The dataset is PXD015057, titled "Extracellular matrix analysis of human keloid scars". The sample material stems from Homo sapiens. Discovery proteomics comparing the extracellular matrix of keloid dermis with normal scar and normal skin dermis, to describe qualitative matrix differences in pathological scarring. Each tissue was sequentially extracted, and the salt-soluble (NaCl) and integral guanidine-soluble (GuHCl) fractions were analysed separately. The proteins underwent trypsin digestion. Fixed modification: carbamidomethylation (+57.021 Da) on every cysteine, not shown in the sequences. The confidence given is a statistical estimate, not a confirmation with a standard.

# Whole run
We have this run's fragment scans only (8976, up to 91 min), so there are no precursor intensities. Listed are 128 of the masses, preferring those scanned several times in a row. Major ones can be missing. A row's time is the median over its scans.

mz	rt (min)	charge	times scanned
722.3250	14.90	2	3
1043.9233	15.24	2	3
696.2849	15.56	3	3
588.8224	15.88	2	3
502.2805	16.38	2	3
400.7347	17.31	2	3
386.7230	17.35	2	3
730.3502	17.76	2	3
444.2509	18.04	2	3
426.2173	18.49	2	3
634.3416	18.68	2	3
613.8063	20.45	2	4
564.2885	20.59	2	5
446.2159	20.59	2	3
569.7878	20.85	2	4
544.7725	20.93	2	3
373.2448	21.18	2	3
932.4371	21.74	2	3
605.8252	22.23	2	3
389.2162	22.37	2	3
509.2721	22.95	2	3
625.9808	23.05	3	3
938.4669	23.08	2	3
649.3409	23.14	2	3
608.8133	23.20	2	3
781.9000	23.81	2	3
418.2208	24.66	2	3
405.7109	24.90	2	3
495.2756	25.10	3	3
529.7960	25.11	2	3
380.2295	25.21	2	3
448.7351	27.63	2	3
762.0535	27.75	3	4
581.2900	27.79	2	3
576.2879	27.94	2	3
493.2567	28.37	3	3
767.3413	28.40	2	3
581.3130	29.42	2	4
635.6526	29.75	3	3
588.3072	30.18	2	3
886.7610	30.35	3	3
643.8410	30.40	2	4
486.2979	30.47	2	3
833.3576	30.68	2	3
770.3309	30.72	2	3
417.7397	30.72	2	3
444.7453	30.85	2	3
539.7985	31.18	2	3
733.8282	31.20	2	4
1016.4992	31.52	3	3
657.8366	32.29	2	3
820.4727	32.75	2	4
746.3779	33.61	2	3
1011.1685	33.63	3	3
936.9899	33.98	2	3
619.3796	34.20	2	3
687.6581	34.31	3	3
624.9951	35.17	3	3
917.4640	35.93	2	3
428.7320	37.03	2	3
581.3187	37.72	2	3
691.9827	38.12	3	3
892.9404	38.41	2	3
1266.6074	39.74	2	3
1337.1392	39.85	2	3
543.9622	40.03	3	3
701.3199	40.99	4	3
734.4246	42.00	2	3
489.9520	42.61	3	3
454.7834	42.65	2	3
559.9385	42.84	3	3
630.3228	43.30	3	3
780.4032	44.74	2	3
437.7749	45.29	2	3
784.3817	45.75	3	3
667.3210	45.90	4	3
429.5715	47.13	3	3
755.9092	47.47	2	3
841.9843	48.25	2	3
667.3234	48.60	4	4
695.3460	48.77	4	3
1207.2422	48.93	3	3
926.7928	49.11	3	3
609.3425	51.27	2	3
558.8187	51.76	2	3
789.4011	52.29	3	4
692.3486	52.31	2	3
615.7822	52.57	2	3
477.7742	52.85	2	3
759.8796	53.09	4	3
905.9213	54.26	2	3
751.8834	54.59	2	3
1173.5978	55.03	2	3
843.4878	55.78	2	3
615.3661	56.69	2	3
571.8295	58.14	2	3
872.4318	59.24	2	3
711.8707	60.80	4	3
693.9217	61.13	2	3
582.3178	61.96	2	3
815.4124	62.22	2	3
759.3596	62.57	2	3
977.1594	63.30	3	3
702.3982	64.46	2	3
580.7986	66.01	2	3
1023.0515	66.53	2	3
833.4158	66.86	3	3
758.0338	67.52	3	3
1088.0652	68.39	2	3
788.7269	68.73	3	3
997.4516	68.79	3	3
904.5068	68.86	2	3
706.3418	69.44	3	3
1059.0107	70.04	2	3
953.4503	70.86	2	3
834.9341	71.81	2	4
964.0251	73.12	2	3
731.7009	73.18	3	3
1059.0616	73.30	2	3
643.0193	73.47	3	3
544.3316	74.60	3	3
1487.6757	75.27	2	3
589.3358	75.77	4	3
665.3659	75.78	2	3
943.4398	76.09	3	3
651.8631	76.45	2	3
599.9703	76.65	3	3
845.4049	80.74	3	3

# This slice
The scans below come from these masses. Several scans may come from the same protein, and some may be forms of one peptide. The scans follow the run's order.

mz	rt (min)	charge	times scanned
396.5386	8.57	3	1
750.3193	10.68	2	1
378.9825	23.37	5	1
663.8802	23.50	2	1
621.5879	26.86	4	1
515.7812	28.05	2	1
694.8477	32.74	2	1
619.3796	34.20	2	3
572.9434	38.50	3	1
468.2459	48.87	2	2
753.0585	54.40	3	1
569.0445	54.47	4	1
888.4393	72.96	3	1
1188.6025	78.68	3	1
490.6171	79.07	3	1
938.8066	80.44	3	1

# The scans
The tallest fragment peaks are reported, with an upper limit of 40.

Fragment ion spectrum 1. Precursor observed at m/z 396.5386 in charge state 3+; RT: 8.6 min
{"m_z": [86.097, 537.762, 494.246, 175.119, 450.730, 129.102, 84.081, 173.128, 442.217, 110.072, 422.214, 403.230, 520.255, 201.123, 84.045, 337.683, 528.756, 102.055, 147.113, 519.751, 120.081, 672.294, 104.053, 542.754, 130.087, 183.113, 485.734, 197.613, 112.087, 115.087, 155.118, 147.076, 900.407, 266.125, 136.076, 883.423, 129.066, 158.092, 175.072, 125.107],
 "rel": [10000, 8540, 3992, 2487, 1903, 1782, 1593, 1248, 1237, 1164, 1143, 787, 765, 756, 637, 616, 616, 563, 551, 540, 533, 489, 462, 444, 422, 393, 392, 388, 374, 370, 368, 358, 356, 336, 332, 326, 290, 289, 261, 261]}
ID: LSSPERDVER - high, 99%
Source protein: Coatomer subunit epsilon (COPE, O14579)
Fragment ions: 175.12: y1 +R, 403.23: y3 +VE, 337.68: y5^2 +RD, 450.73: y7^2 +PE, 494.25: y8^2 +S, 537.76: y9^2 +S, 201.12: b2 +LS, 158.09: y1-17, 883.42: y7-17, 442.22: y7-17^2, 485.73: y8-17^2, 528.76: y9-18^2, 183.11: b2-18, 173.13: a2, 147.08: internal SS-28, 175.07: internal SS, 84.05: immonium E-18, 86.10: immonium L/I, 102.06: immonium E, 112.09: immonium R-17

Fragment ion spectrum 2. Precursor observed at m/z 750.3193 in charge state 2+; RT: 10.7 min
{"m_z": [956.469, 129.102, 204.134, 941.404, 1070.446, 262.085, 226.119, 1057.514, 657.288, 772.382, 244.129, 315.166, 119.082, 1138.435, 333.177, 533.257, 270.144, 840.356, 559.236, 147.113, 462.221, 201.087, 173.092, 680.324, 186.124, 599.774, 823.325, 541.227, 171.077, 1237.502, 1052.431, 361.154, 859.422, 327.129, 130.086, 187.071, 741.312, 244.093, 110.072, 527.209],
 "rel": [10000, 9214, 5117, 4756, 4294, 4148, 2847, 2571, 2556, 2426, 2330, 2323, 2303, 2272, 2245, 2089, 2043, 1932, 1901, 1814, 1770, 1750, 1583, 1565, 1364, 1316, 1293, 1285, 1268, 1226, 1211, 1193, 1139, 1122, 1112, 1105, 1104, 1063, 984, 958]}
ID: ADDKETCFAEEGK - high, 99%
Source protein: Albumin (ALB, P02768)
Fragment ions: 147.11: y1 +K, 204.13: y2 +G, 333.18: y3 +E, 462.22: y4 +E, 533.26: y5 +A, 680.32: y6 +F, 840.36: y7 +C, 941.40: y8 +T, 1070.45: y9 +E, 599.77: y10^2 +K, 657.29: y11^2 +D, 187.07: b2 +AD, 559.24: b5 +DKE, 129.10: y1-18, 130.09: y1-17, 186.12: y2-18, 315.17: y3-18, 823.33: y7-17, 1052.43: y9-18, 527.21: y9-17^2, 541.23: b5-18, 741.31: p-18^2, 173.09: internal AE-28, 201.09: internal AE, 244.13: internal DK, 262.09: internal TC

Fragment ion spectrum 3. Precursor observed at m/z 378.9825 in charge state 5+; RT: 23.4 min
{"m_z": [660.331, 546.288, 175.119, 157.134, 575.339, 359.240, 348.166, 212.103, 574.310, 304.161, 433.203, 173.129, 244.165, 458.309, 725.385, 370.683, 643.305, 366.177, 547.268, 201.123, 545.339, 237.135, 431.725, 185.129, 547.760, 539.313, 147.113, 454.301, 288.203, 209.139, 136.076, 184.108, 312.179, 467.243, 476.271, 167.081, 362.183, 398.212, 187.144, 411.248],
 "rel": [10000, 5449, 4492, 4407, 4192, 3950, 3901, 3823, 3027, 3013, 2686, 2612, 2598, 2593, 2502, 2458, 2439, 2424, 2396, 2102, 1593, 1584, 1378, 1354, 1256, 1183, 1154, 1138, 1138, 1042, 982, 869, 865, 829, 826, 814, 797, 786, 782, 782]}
ID: HVEMTSLCAHWQVHR - high, 99%
Source protein: Collagen alpha-1(XIV) chain (COL14A1, Q05707)
Fragment ions: 175.12: y1 +R, 312.18: y2 +H, 411.25: y3 +V, 539.31: y4 +Q, 725.39: y5 +W, 431.73: y6^2 +H, 467.24: y7^2 +A, 237.14: b2 +HV, 366.18: b3 +E, 348.17: b3-18, 209.14: a2

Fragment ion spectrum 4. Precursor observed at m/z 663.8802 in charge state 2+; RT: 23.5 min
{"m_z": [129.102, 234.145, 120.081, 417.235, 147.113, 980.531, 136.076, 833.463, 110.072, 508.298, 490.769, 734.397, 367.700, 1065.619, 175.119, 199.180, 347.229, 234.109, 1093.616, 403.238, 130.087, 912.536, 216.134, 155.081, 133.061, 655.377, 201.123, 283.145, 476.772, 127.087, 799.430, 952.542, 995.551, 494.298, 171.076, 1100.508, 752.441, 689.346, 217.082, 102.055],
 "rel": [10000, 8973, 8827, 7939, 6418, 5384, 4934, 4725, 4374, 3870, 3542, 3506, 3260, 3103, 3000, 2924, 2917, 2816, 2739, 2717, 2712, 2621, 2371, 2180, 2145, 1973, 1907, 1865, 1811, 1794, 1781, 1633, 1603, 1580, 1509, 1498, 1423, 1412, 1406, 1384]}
ID: RTHLPEVFLSK - high, 99%
Source protein: Vitamin D-binding protein (GC, P02774)
Fragment ions: 147.11: y1 +K, 234.15: y2 +S, 347.23: y3 +L, 494.30: y4 +F, 508.30: b4, 734.40: b6 +PE, 367.70: b6^2, 833.46: b7 +V, 417.24: b7^2, 980.53: b8 +F, 490.77: b8^2, 1093.62: b9 +L, 129.10: y1-18, 130.09: y1-17, 216.13: y2-18, 952.54: a8, 1065.62: a9, 201.12: internal LS, 102.06: immonium E, 110.07: immonium H, 120.08: immonium F

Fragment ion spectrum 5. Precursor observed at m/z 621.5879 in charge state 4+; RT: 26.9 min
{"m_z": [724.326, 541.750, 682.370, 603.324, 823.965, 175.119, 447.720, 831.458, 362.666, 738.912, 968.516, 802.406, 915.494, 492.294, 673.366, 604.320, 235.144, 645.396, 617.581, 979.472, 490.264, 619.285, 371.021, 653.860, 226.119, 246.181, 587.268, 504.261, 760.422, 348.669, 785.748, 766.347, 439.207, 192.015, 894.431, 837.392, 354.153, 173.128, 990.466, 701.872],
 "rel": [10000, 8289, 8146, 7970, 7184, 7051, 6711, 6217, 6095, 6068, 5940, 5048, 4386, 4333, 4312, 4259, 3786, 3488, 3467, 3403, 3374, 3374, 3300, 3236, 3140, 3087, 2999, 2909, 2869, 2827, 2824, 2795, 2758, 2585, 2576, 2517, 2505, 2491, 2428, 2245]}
ID: KAEEEHLGILGPQLHADVGDKVK - high, 99%
Source protein: Ceruloplasmin (CP, P00450)
Fragment ions: 246.18: y2 +VK, 645.40: y6, 760.42: y7 +D, 831.46: y8 +A, 968.52: y9 +H, 653.86: y12^2 +PQL, 682.37: y13^2 +G, 738.91: y14^2 +L, 823.97: y16^2 +GI, 785.75: y22^3, 587.27: b5, 724.33: b6 +H, 362.67: b6^2, 894.43: b8 +LG, 447.72: b8^2, 504.26: b9^2 +I, 701.87: b13^2, 673.37: y13-18^2, 354.15: b6-17^2, 439.21: b8-17^2, 226.12: internal PQ

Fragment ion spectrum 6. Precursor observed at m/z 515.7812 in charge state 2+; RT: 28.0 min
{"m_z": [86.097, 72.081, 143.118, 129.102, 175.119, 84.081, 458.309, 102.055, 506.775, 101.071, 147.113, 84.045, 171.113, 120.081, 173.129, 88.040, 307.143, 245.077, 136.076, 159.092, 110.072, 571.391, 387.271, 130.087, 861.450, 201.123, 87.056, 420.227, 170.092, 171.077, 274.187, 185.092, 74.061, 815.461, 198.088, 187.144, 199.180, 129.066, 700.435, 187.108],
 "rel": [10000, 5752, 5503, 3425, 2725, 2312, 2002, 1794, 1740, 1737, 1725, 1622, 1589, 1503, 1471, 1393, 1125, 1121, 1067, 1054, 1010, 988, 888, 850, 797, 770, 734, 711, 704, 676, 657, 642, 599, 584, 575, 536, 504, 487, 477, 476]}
ID: QSDELALVR - high, 99%
Source protein: Ribosome-binding protein 1 (RRBP1, Q9P2E9)
Fragment ions: 175.12: y1 +R, 274.19: y2 +V, 387.27: y3 +L, 458.31: y4 +A, 571.39: y5 +L, 700.44: y6 +E, 815.46: y7 +D, 198.09: b2-18, 101.07: a1, 506.78: p-18^2, 245.08: internal DE, 72.08: immonium V, 84.05: immonium E-18, 86.10: immonium L/I, 88.04: immonium D, 102.06: immonium E

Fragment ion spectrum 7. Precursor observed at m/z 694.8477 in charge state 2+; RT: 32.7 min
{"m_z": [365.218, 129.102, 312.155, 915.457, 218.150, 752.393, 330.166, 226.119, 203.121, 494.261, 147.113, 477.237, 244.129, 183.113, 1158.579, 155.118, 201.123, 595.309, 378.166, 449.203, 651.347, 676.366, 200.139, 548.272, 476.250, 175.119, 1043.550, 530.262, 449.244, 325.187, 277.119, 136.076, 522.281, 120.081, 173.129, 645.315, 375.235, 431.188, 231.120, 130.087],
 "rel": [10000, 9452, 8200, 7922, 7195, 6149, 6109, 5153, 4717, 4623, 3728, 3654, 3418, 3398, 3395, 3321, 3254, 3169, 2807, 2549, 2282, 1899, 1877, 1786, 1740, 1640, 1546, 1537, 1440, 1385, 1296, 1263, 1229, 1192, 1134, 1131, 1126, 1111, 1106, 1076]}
ID: VMDKYTFELSR - high, 99%
Source protein: Vitamin D-binding protein (GC, P02774)
Fragment ions: 175.12: y1 +R, 375.24: y3 +LS, 651.35: y5 +FE, 752.39: y6 +T, 915.46: y7 +Y, 1043.55: y8 +K, 522.28: y8^2, 1158.58: y9 +D, 645.32: y10^2 +M, 203.12: a2, 312.16: internal ELS-18, 330.17: internal ELS, 378.17: internal TFE, 477.24: internal FELS, 120.08: immonium F, 136.08: immonium Y

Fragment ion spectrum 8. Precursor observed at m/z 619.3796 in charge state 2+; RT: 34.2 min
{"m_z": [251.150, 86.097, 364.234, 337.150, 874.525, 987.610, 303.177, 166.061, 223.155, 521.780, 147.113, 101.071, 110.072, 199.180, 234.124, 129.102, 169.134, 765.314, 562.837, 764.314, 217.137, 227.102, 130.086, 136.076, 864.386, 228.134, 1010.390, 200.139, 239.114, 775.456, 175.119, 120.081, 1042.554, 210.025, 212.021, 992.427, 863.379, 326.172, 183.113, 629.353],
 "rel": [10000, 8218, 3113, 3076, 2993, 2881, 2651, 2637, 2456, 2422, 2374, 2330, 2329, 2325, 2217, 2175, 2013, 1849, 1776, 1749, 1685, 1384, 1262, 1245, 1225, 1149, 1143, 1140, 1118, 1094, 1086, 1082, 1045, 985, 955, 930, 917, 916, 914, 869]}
ID: LHIVVSETLVK - high, 99%
Source protein: Collagen alpha-1(XIV) chain (COL14A1, Q05707)
Fragment ions: 147.11: y1 +K, 775.46: y7, 874.53: y8 +V, 987.61: y9 +I, 562.84: y10^2 +H, 251.15: b2 +LH, 364.23: b3 +I, 129.10: y1-18, 130.09: y1-17, 223.16: a2, 86.10: immonium L/I, 110.07: immonium H

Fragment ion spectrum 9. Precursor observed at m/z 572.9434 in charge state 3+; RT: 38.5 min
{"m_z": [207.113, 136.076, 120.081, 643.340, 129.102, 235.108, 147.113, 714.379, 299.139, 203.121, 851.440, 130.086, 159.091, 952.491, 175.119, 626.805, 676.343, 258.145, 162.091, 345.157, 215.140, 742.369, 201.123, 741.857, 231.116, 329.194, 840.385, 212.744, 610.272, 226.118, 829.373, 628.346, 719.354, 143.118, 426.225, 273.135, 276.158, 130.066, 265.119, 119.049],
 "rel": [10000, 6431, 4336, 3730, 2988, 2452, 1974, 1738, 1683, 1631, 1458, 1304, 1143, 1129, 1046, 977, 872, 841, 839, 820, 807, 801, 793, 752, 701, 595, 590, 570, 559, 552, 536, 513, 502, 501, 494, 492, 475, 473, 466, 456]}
ID: SFMVNWTHAPGNVEK - high, 99%
Source protein: Collagen alpha-1(XIV) chain (COL14A1, Q05707)
Fragment ions: 147.11: y1 +K, 276.16: y2 +E, 643.34: y6, 714.38: y7 +A, 851.44: y8 +H, 426.23: y8^2, 952.49: y9 +T, 626.81: y11^2 +NW, 676.34: y12^2 +V, 741.86: y13^2 +M, 235.11: b2 +SF, 129.10: y1-18, 130.09: y1-17, 258.15: y2-18, 130.07: y2-17^2, 207.11: a2, 203.12: internal MV-28, 226.12: internal APG, 231.12: internal MV, 345.16: internal MVN, 120.08: immonium F, 159.09: immonium W

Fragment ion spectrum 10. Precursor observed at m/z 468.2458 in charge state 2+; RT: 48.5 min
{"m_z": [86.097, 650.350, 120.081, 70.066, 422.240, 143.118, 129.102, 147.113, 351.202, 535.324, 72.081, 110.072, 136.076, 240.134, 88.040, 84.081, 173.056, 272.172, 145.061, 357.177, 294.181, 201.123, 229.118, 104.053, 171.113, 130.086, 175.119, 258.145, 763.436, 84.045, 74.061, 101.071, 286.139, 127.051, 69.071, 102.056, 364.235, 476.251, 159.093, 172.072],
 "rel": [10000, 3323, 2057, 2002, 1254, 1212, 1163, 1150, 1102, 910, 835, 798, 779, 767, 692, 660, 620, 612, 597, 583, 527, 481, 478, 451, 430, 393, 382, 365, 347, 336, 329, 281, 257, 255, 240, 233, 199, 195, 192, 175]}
ID: DGIDLAGFK - high, 99%
Source protein: Collagen alpha-1(XIV) chain (COL14A1, Q05707)
Fragment ions: 147.11: y1 +K, 294.18: y2 +F, 351.20: y3 +G, 422.24: y4 +A, 535.32: y5 +L, 650.35: y6 +D, 763.44: y7 +I, 173.06: b2 +DG, 286.14: b3 +I, 129.10: y1-18, 130.09: y1-17, 88.04: a1, 145.06: a2, 258.15: a3, 143.12: internal GI-28, 171.11: internal GI, 201.12: internal ID-28, 229.12: internal ID, 357.18: internal DLAG, 84.08: immonium K-17, 86.10: immonium L/I, 120.08: immonium F

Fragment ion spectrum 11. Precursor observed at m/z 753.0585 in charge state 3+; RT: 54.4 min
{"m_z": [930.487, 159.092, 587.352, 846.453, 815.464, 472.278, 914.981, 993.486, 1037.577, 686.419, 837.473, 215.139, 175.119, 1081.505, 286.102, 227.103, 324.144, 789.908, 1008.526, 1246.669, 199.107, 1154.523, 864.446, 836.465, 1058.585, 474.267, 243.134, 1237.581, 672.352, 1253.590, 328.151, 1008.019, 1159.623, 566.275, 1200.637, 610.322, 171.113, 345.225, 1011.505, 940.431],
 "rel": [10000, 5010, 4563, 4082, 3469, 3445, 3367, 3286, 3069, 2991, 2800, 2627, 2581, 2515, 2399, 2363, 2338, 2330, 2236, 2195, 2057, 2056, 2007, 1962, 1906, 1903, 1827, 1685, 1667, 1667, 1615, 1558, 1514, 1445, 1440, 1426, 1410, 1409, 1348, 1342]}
ID: IEWHLNAFSTKDEVIEAVR - high, 99%
Source protein: Collagen alpha-1(XIV) chain (COL14A1, Q05707)
Fragment ions: 175.12: y1 +R, 345.23: y3 +AV, 474.27: y4 +E, 587.35: y5 +I, 686.42: y6 +V, 815.46: y7 +E, 930.49: y8 +D, 1058.59: y9 +K, 1159.62: y10 +T, 1246.67: y11 +S, 789.91: y14^2 +NAF, 846.45: y15^2 +L, 914.98: y16^2 +H, 610.32: y16^3, 1008.02: y17^2 +W, 672.35: y17^3, 243.13: b2 +IE, 566.28: b4 +WH, 864.45: b7 +LNA, 1011.51: b8 +F, 993.49: b8-18, 1081.51: b9-17, 215.14: a2, 171.11: internal AV, 324.14: internal WH, 159.09: immonium W, 1008.53: y17^2 M+1

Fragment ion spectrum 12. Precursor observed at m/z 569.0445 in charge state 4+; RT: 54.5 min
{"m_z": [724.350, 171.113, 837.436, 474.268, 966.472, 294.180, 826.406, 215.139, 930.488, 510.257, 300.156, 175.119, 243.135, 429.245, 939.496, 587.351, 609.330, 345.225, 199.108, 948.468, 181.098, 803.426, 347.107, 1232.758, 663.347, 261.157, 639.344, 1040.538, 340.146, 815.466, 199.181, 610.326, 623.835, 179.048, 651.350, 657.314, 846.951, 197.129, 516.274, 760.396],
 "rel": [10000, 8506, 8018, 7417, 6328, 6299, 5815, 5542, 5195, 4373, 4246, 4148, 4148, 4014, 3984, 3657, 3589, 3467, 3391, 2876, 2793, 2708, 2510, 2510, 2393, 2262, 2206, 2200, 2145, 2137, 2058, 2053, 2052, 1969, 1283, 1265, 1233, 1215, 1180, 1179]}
Against scan 11, the neutral mass is about 16.00 Da heavier. The peaks in common include that scan's b2, y1, y3, y4, y5, y7, y8 and y16^3.
ID: IEW(+15.99)HLNAFSTKDEVIEAVR - medium, 65%; or something else - very low, 35%
Source protein: Collagen alpha-1(XIV) chain (COL14A1, Q05707), if the peptide is right
Fragment ions: 175.12: y1 +R, 345.23: y3 +AV, 474.27: y4 +E, 587.35: y5 +I, 294.18: y5^2, 815.47: y7 +EV, 930.49: y8 +D, 623.84: y11^2 +STK, 610.33: y16^3, 243.14: b2 +IE, 215.14: a2, 300.16: internal EAV

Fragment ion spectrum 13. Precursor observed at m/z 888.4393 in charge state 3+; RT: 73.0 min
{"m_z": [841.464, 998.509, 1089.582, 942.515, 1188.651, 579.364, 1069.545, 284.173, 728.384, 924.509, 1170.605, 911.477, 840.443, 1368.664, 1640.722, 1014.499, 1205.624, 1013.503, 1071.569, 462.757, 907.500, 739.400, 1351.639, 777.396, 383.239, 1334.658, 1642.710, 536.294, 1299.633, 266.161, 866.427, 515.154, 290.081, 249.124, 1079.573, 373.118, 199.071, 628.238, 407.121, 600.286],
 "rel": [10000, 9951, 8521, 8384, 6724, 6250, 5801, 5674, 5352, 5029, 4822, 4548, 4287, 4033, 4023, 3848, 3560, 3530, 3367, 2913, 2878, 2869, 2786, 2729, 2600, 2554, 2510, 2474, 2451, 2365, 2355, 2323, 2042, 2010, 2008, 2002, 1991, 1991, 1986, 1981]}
ID: unassigned

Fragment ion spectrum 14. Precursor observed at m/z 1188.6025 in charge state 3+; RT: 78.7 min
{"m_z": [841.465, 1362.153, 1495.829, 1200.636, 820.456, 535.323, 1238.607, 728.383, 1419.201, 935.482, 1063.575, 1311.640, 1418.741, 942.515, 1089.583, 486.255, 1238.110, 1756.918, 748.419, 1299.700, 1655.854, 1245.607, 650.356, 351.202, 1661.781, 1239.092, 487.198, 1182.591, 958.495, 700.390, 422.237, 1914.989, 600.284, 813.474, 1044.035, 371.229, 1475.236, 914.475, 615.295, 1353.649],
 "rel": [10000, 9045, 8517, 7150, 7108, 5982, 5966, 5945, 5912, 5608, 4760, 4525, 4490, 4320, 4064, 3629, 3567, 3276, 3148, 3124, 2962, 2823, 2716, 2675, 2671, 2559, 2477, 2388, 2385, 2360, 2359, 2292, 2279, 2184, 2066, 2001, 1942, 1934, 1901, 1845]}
Compared with scan 10, the neutral mass is about 2628.31 Da heavier. Shared peaks include that scan's y3, y4, y5 and y6.
ID: KIEDELITFVCETASATCPVVHKDGIDLAGFK - high, 99%
Source protein: Collagen alpha-1(XIV) chain (COL14A1, Q05707)
Fragment ions: 351.20: y3 +GFK, 422.24: y4 +A, 535.32: y5 +L, 650.36: y6 +D, 820.46: y8 +GI, 935.48: y9 +D, 1063.58: y10 +K, 1200.64: y11 +H, 1299.70: y12 +V, 1495.83: y14 +PV, 748.42: y14^2, 1655.85: y15 +C, 1756.92: y16 +T, 914.48: y17^2 +A, 1914.99: y18 +S, 1044.04: y20^2 +TA, 1238.11: y23^2 +VCE, 1311.64: y24^2 +F, 1362.15: y25^2 +T, 1475.24: y27^2 +LI, 1661.78: y30^2 +EDE, 371.23: b3 +KIE, 486.26: b4 +D, 615.30: b5 +E, 728.38: b6 +L, 841.47: b7 +I, 942.52: b8 +T, 1089.58: b9 +F, 1182.59: b21^2, 1353.65: y25-17^2, 700.39: a6, 813.47: a7, 1238.61: y23^2 M+1

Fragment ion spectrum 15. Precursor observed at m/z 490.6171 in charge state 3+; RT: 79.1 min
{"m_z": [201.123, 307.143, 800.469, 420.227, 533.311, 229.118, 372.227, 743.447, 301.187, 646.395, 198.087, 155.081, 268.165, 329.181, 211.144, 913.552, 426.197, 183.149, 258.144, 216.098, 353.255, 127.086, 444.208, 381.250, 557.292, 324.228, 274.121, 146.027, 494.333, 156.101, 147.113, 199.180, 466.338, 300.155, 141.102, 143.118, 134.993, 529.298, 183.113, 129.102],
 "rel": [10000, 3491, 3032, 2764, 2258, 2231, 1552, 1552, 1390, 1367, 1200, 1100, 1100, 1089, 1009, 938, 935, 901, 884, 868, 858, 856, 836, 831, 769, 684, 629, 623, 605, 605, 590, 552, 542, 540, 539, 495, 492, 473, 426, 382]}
ID: DIASGLIGPLIICK - high, 99%
Source protein: Ceruloplasmin (CP, P00450)
Fragment ions: 147.11: y1 +K, 307.14: y2 +C, 420.23: y3 +I, 533.31: y4 +I, 646.40: y5 +L, 743.45: y6 +P, 372.23: y6^2, 800.47: y7 +G, 913.55: y8 +I, 229.12: b2 +DI, 300.16: b3 +A, 444.21: b5 +SG, 557.29: b6 +L, 129.10: y1-18, 426.20: b5-18, 201.12: a2, 529.30: a6, 127.09: internal GP-28, 155.08: internal GP, 183.15: internal PL-28, 198.09: internal ASG-18, 211.14: internal PL, 216.10: internal ASG, 258.14: internal SGL, 268.17: internal IGP, 274.12: internal IC, 324.23: internal PLI, 329.18: internal IASG, 381.25: internal LIGP

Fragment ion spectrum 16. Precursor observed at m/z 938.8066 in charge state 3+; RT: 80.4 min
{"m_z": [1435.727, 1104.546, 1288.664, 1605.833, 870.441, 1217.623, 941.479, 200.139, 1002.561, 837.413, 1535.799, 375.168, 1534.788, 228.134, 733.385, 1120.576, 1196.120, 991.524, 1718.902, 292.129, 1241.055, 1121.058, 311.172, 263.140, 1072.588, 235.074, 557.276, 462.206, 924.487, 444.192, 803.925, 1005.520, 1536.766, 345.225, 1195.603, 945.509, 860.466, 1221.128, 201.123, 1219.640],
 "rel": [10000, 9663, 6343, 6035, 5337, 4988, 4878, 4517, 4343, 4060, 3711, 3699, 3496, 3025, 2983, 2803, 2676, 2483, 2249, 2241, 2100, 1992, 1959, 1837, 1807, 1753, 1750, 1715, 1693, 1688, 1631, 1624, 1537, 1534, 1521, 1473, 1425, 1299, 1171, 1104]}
ID: NLM(+15.99)SLTEYQIAVFAIYAHTASEGLR - high, 99%
Source protein: Collagen alpha-1(XIV) chain (COL14A1, Q05707)
Fragment ions: 345.23: y3 +GLR, 733.39: y7, 870.44: y8 +H, 941.48: y9 +A, 1104.55: y10 +Y, 1217.62: y11 +I, 1288.66: y12 +A, 1435.73: y13 +F, 1534.79: y14 +V, 1605.83: y15 +A, 1718.90: y16 +I, 1005.52: y18^2 +YQ, 1120.58: y20^2 +TE, 228.13: b2 +NL, 375.17: b3 +M(+15.99), 462.21: b4 +S, 311.17: b3-64, 444.19: b4-18, 557.28: b5-18, 200.14: a2, 201.12: internal SL, 235.07: internal M(+15.99)S, 292.13: internal YQ, 1535.80: y14 M+1

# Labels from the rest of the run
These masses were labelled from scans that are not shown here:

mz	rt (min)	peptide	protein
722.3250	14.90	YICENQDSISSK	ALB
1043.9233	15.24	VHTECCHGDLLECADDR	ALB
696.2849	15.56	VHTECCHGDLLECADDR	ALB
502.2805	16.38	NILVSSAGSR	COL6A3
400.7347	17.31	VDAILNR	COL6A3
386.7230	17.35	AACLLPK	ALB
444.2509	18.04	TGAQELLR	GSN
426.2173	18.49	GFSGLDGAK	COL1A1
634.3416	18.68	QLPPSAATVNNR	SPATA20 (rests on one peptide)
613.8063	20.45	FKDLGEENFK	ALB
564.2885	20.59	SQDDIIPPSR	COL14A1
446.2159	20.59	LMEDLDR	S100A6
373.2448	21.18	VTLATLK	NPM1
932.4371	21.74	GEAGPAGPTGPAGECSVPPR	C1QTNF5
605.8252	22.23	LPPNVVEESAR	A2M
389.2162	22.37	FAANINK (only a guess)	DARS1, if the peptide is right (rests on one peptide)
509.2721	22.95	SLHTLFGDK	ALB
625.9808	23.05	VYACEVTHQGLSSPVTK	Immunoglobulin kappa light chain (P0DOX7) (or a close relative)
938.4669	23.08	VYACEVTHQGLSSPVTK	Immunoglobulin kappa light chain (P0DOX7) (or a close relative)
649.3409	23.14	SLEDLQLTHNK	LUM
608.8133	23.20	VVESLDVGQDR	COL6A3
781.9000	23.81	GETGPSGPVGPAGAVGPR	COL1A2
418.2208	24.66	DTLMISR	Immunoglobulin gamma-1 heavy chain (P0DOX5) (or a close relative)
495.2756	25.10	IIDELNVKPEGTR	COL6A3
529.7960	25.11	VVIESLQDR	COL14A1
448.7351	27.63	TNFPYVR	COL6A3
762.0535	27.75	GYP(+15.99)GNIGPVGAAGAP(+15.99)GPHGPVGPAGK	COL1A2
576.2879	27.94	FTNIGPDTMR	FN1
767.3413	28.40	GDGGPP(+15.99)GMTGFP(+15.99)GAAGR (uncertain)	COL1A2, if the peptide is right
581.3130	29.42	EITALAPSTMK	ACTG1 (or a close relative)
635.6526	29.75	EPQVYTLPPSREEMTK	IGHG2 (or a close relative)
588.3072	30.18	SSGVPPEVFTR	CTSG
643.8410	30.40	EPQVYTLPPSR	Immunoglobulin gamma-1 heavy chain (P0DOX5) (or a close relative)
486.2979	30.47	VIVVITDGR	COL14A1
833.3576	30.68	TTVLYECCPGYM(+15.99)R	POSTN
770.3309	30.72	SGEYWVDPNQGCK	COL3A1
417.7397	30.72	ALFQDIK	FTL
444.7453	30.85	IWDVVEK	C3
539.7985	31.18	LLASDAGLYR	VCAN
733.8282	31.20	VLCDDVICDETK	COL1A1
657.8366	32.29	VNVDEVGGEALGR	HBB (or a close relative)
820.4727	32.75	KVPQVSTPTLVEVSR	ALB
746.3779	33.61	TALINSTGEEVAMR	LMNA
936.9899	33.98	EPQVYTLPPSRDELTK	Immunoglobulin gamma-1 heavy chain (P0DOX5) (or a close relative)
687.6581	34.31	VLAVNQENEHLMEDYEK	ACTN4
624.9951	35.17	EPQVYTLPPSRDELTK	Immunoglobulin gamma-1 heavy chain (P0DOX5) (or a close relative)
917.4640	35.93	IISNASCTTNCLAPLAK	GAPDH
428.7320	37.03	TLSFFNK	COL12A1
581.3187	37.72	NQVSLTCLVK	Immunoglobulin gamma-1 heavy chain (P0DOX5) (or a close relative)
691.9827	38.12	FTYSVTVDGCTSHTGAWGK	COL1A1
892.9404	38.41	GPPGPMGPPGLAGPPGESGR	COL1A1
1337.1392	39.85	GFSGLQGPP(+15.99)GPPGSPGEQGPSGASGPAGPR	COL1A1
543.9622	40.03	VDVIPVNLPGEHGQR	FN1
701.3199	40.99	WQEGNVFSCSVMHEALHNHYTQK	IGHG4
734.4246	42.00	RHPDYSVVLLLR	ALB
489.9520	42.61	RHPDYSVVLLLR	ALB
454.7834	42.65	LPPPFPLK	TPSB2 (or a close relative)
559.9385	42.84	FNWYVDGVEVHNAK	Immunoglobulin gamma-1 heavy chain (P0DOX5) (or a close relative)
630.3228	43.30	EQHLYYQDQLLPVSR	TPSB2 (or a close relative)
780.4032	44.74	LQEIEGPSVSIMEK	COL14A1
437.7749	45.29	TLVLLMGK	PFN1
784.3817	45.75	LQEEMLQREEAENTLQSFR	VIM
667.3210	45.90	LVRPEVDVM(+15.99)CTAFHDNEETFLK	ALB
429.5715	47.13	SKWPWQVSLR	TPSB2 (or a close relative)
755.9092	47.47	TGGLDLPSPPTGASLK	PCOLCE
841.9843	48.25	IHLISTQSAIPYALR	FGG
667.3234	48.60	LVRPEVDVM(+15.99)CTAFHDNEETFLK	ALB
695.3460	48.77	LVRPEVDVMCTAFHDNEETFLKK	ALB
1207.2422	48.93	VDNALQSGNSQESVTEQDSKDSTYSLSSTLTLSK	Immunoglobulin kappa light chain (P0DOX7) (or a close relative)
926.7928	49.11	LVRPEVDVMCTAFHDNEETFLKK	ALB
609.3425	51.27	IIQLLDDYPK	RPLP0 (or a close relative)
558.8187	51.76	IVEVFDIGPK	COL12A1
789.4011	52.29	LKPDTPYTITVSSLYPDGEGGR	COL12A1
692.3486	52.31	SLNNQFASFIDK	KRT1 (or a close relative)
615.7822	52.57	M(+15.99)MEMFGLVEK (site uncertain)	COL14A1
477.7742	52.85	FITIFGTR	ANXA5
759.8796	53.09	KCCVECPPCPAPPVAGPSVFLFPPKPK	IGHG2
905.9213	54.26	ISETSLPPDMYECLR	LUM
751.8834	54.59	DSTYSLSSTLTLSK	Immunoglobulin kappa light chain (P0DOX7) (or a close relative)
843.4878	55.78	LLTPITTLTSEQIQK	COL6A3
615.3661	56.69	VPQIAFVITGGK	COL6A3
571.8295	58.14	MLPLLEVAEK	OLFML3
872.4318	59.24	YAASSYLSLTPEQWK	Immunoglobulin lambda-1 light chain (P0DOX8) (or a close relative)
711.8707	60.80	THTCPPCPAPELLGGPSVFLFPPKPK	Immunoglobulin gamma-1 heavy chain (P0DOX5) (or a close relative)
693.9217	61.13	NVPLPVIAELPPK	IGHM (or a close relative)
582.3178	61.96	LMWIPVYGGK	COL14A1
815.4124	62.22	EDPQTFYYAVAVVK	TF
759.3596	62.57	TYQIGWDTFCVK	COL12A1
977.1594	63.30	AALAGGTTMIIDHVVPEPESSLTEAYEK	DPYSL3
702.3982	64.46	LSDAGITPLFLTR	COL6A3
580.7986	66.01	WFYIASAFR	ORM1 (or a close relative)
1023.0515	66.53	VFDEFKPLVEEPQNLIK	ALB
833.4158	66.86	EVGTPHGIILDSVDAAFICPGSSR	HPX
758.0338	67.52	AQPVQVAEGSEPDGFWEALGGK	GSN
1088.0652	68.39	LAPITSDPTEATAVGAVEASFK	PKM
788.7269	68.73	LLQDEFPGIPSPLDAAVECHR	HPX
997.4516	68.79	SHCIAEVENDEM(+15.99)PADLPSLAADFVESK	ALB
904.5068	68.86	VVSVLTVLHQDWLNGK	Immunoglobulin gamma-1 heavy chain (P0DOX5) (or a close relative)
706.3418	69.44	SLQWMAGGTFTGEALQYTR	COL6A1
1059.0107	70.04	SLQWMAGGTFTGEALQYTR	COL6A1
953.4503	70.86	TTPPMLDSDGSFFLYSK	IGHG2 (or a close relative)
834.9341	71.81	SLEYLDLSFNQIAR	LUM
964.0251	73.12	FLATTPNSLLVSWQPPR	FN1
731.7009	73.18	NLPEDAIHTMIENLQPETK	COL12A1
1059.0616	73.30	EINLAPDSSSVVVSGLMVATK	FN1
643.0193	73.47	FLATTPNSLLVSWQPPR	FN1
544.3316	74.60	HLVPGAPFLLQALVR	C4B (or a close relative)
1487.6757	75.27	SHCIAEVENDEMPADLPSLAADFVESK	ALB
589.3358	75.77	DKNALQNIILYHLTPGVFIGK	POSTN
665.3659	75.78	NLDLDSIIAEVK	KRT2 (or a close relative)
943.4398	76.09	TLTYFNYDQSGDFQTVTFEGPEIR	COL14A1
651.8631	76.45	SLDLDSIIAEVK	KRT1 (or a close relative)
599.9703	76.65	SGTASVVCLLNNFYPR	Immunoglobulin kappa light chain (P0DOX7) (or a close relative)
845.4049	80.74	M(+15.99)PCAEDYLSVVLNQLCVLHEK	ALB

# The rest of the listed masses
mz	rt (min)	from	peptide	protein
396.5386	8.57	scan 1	LSSPERDVER	COPE
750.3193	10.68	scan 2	ADDKETCFAEEGK	ALB
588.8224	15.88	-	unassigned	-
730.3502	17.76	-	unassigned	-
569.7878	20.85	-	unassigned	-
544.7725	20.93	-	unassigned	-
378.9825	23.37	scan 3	HVEMTSLCAHWQVHR	COL14A1
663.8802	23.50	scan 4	RTHLPEVFLSK	GC
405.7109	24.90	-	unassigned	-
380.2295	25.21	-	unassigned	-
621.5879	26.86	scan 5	KAEEEHLGILGPQLHADVGDKVK	CP
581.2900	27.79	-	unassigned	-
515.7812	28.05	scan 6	QSDELALVR	RRBP1
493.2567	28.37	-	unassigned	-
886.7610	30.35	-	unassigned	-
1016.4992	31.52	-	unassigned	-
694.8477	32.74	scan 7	VMDKYTFELSR	GC
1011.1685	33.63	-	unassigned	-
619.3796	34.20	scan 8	LHIVVSETLVK	COL14A1
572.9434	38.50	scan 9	SFMVNWTHAPGNVEK	COL14A1
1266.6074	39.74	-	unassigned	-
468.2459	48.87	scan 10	DGIDLAGFK	COL14A1
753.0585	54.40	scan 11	IEWHLNAFSTKDEVIEAVR	COL14A1
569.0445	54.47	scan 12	IEW(+15.99)HLNAFSTKDEVIEAVR (uncertain)	COL14A1, if the peptide is right
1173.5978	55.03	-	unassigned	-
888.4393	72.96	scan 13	unassigned	-
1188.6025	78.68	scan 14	KIEDELITFVCETASATCPVVHKDGIDLAGFK	COL14A1
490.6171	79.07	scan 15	DIASGLIGPLIICK	CP
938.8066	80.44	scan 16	NLM(+15.99)SLTEYQIAVFAIYAHTASEGLR	COL14A1

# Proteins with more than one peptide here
- Scans 3, 8, 9, 10, 11, 14 and 16: 7 peptides of Collagen alpha-1(XIV) chain (COL14A1, Q05707). These scans cover residues 208-226, 368-382, 411-435, 929-943, 1200-1231 and 1360-1370 of its 1796 residues. Scan 12 may belong here too.
- Scans 4 and 7: 2 peptides of Vitamin D-binding protein (GC, P02774). These scans cover residues 342-363 of its 474 residues.
- Scans 5 and 15: 2 peptides of Ceruloplasmin (CP, P00450). These scans cover residues 188-201 and 799-821 of its 1065 residues.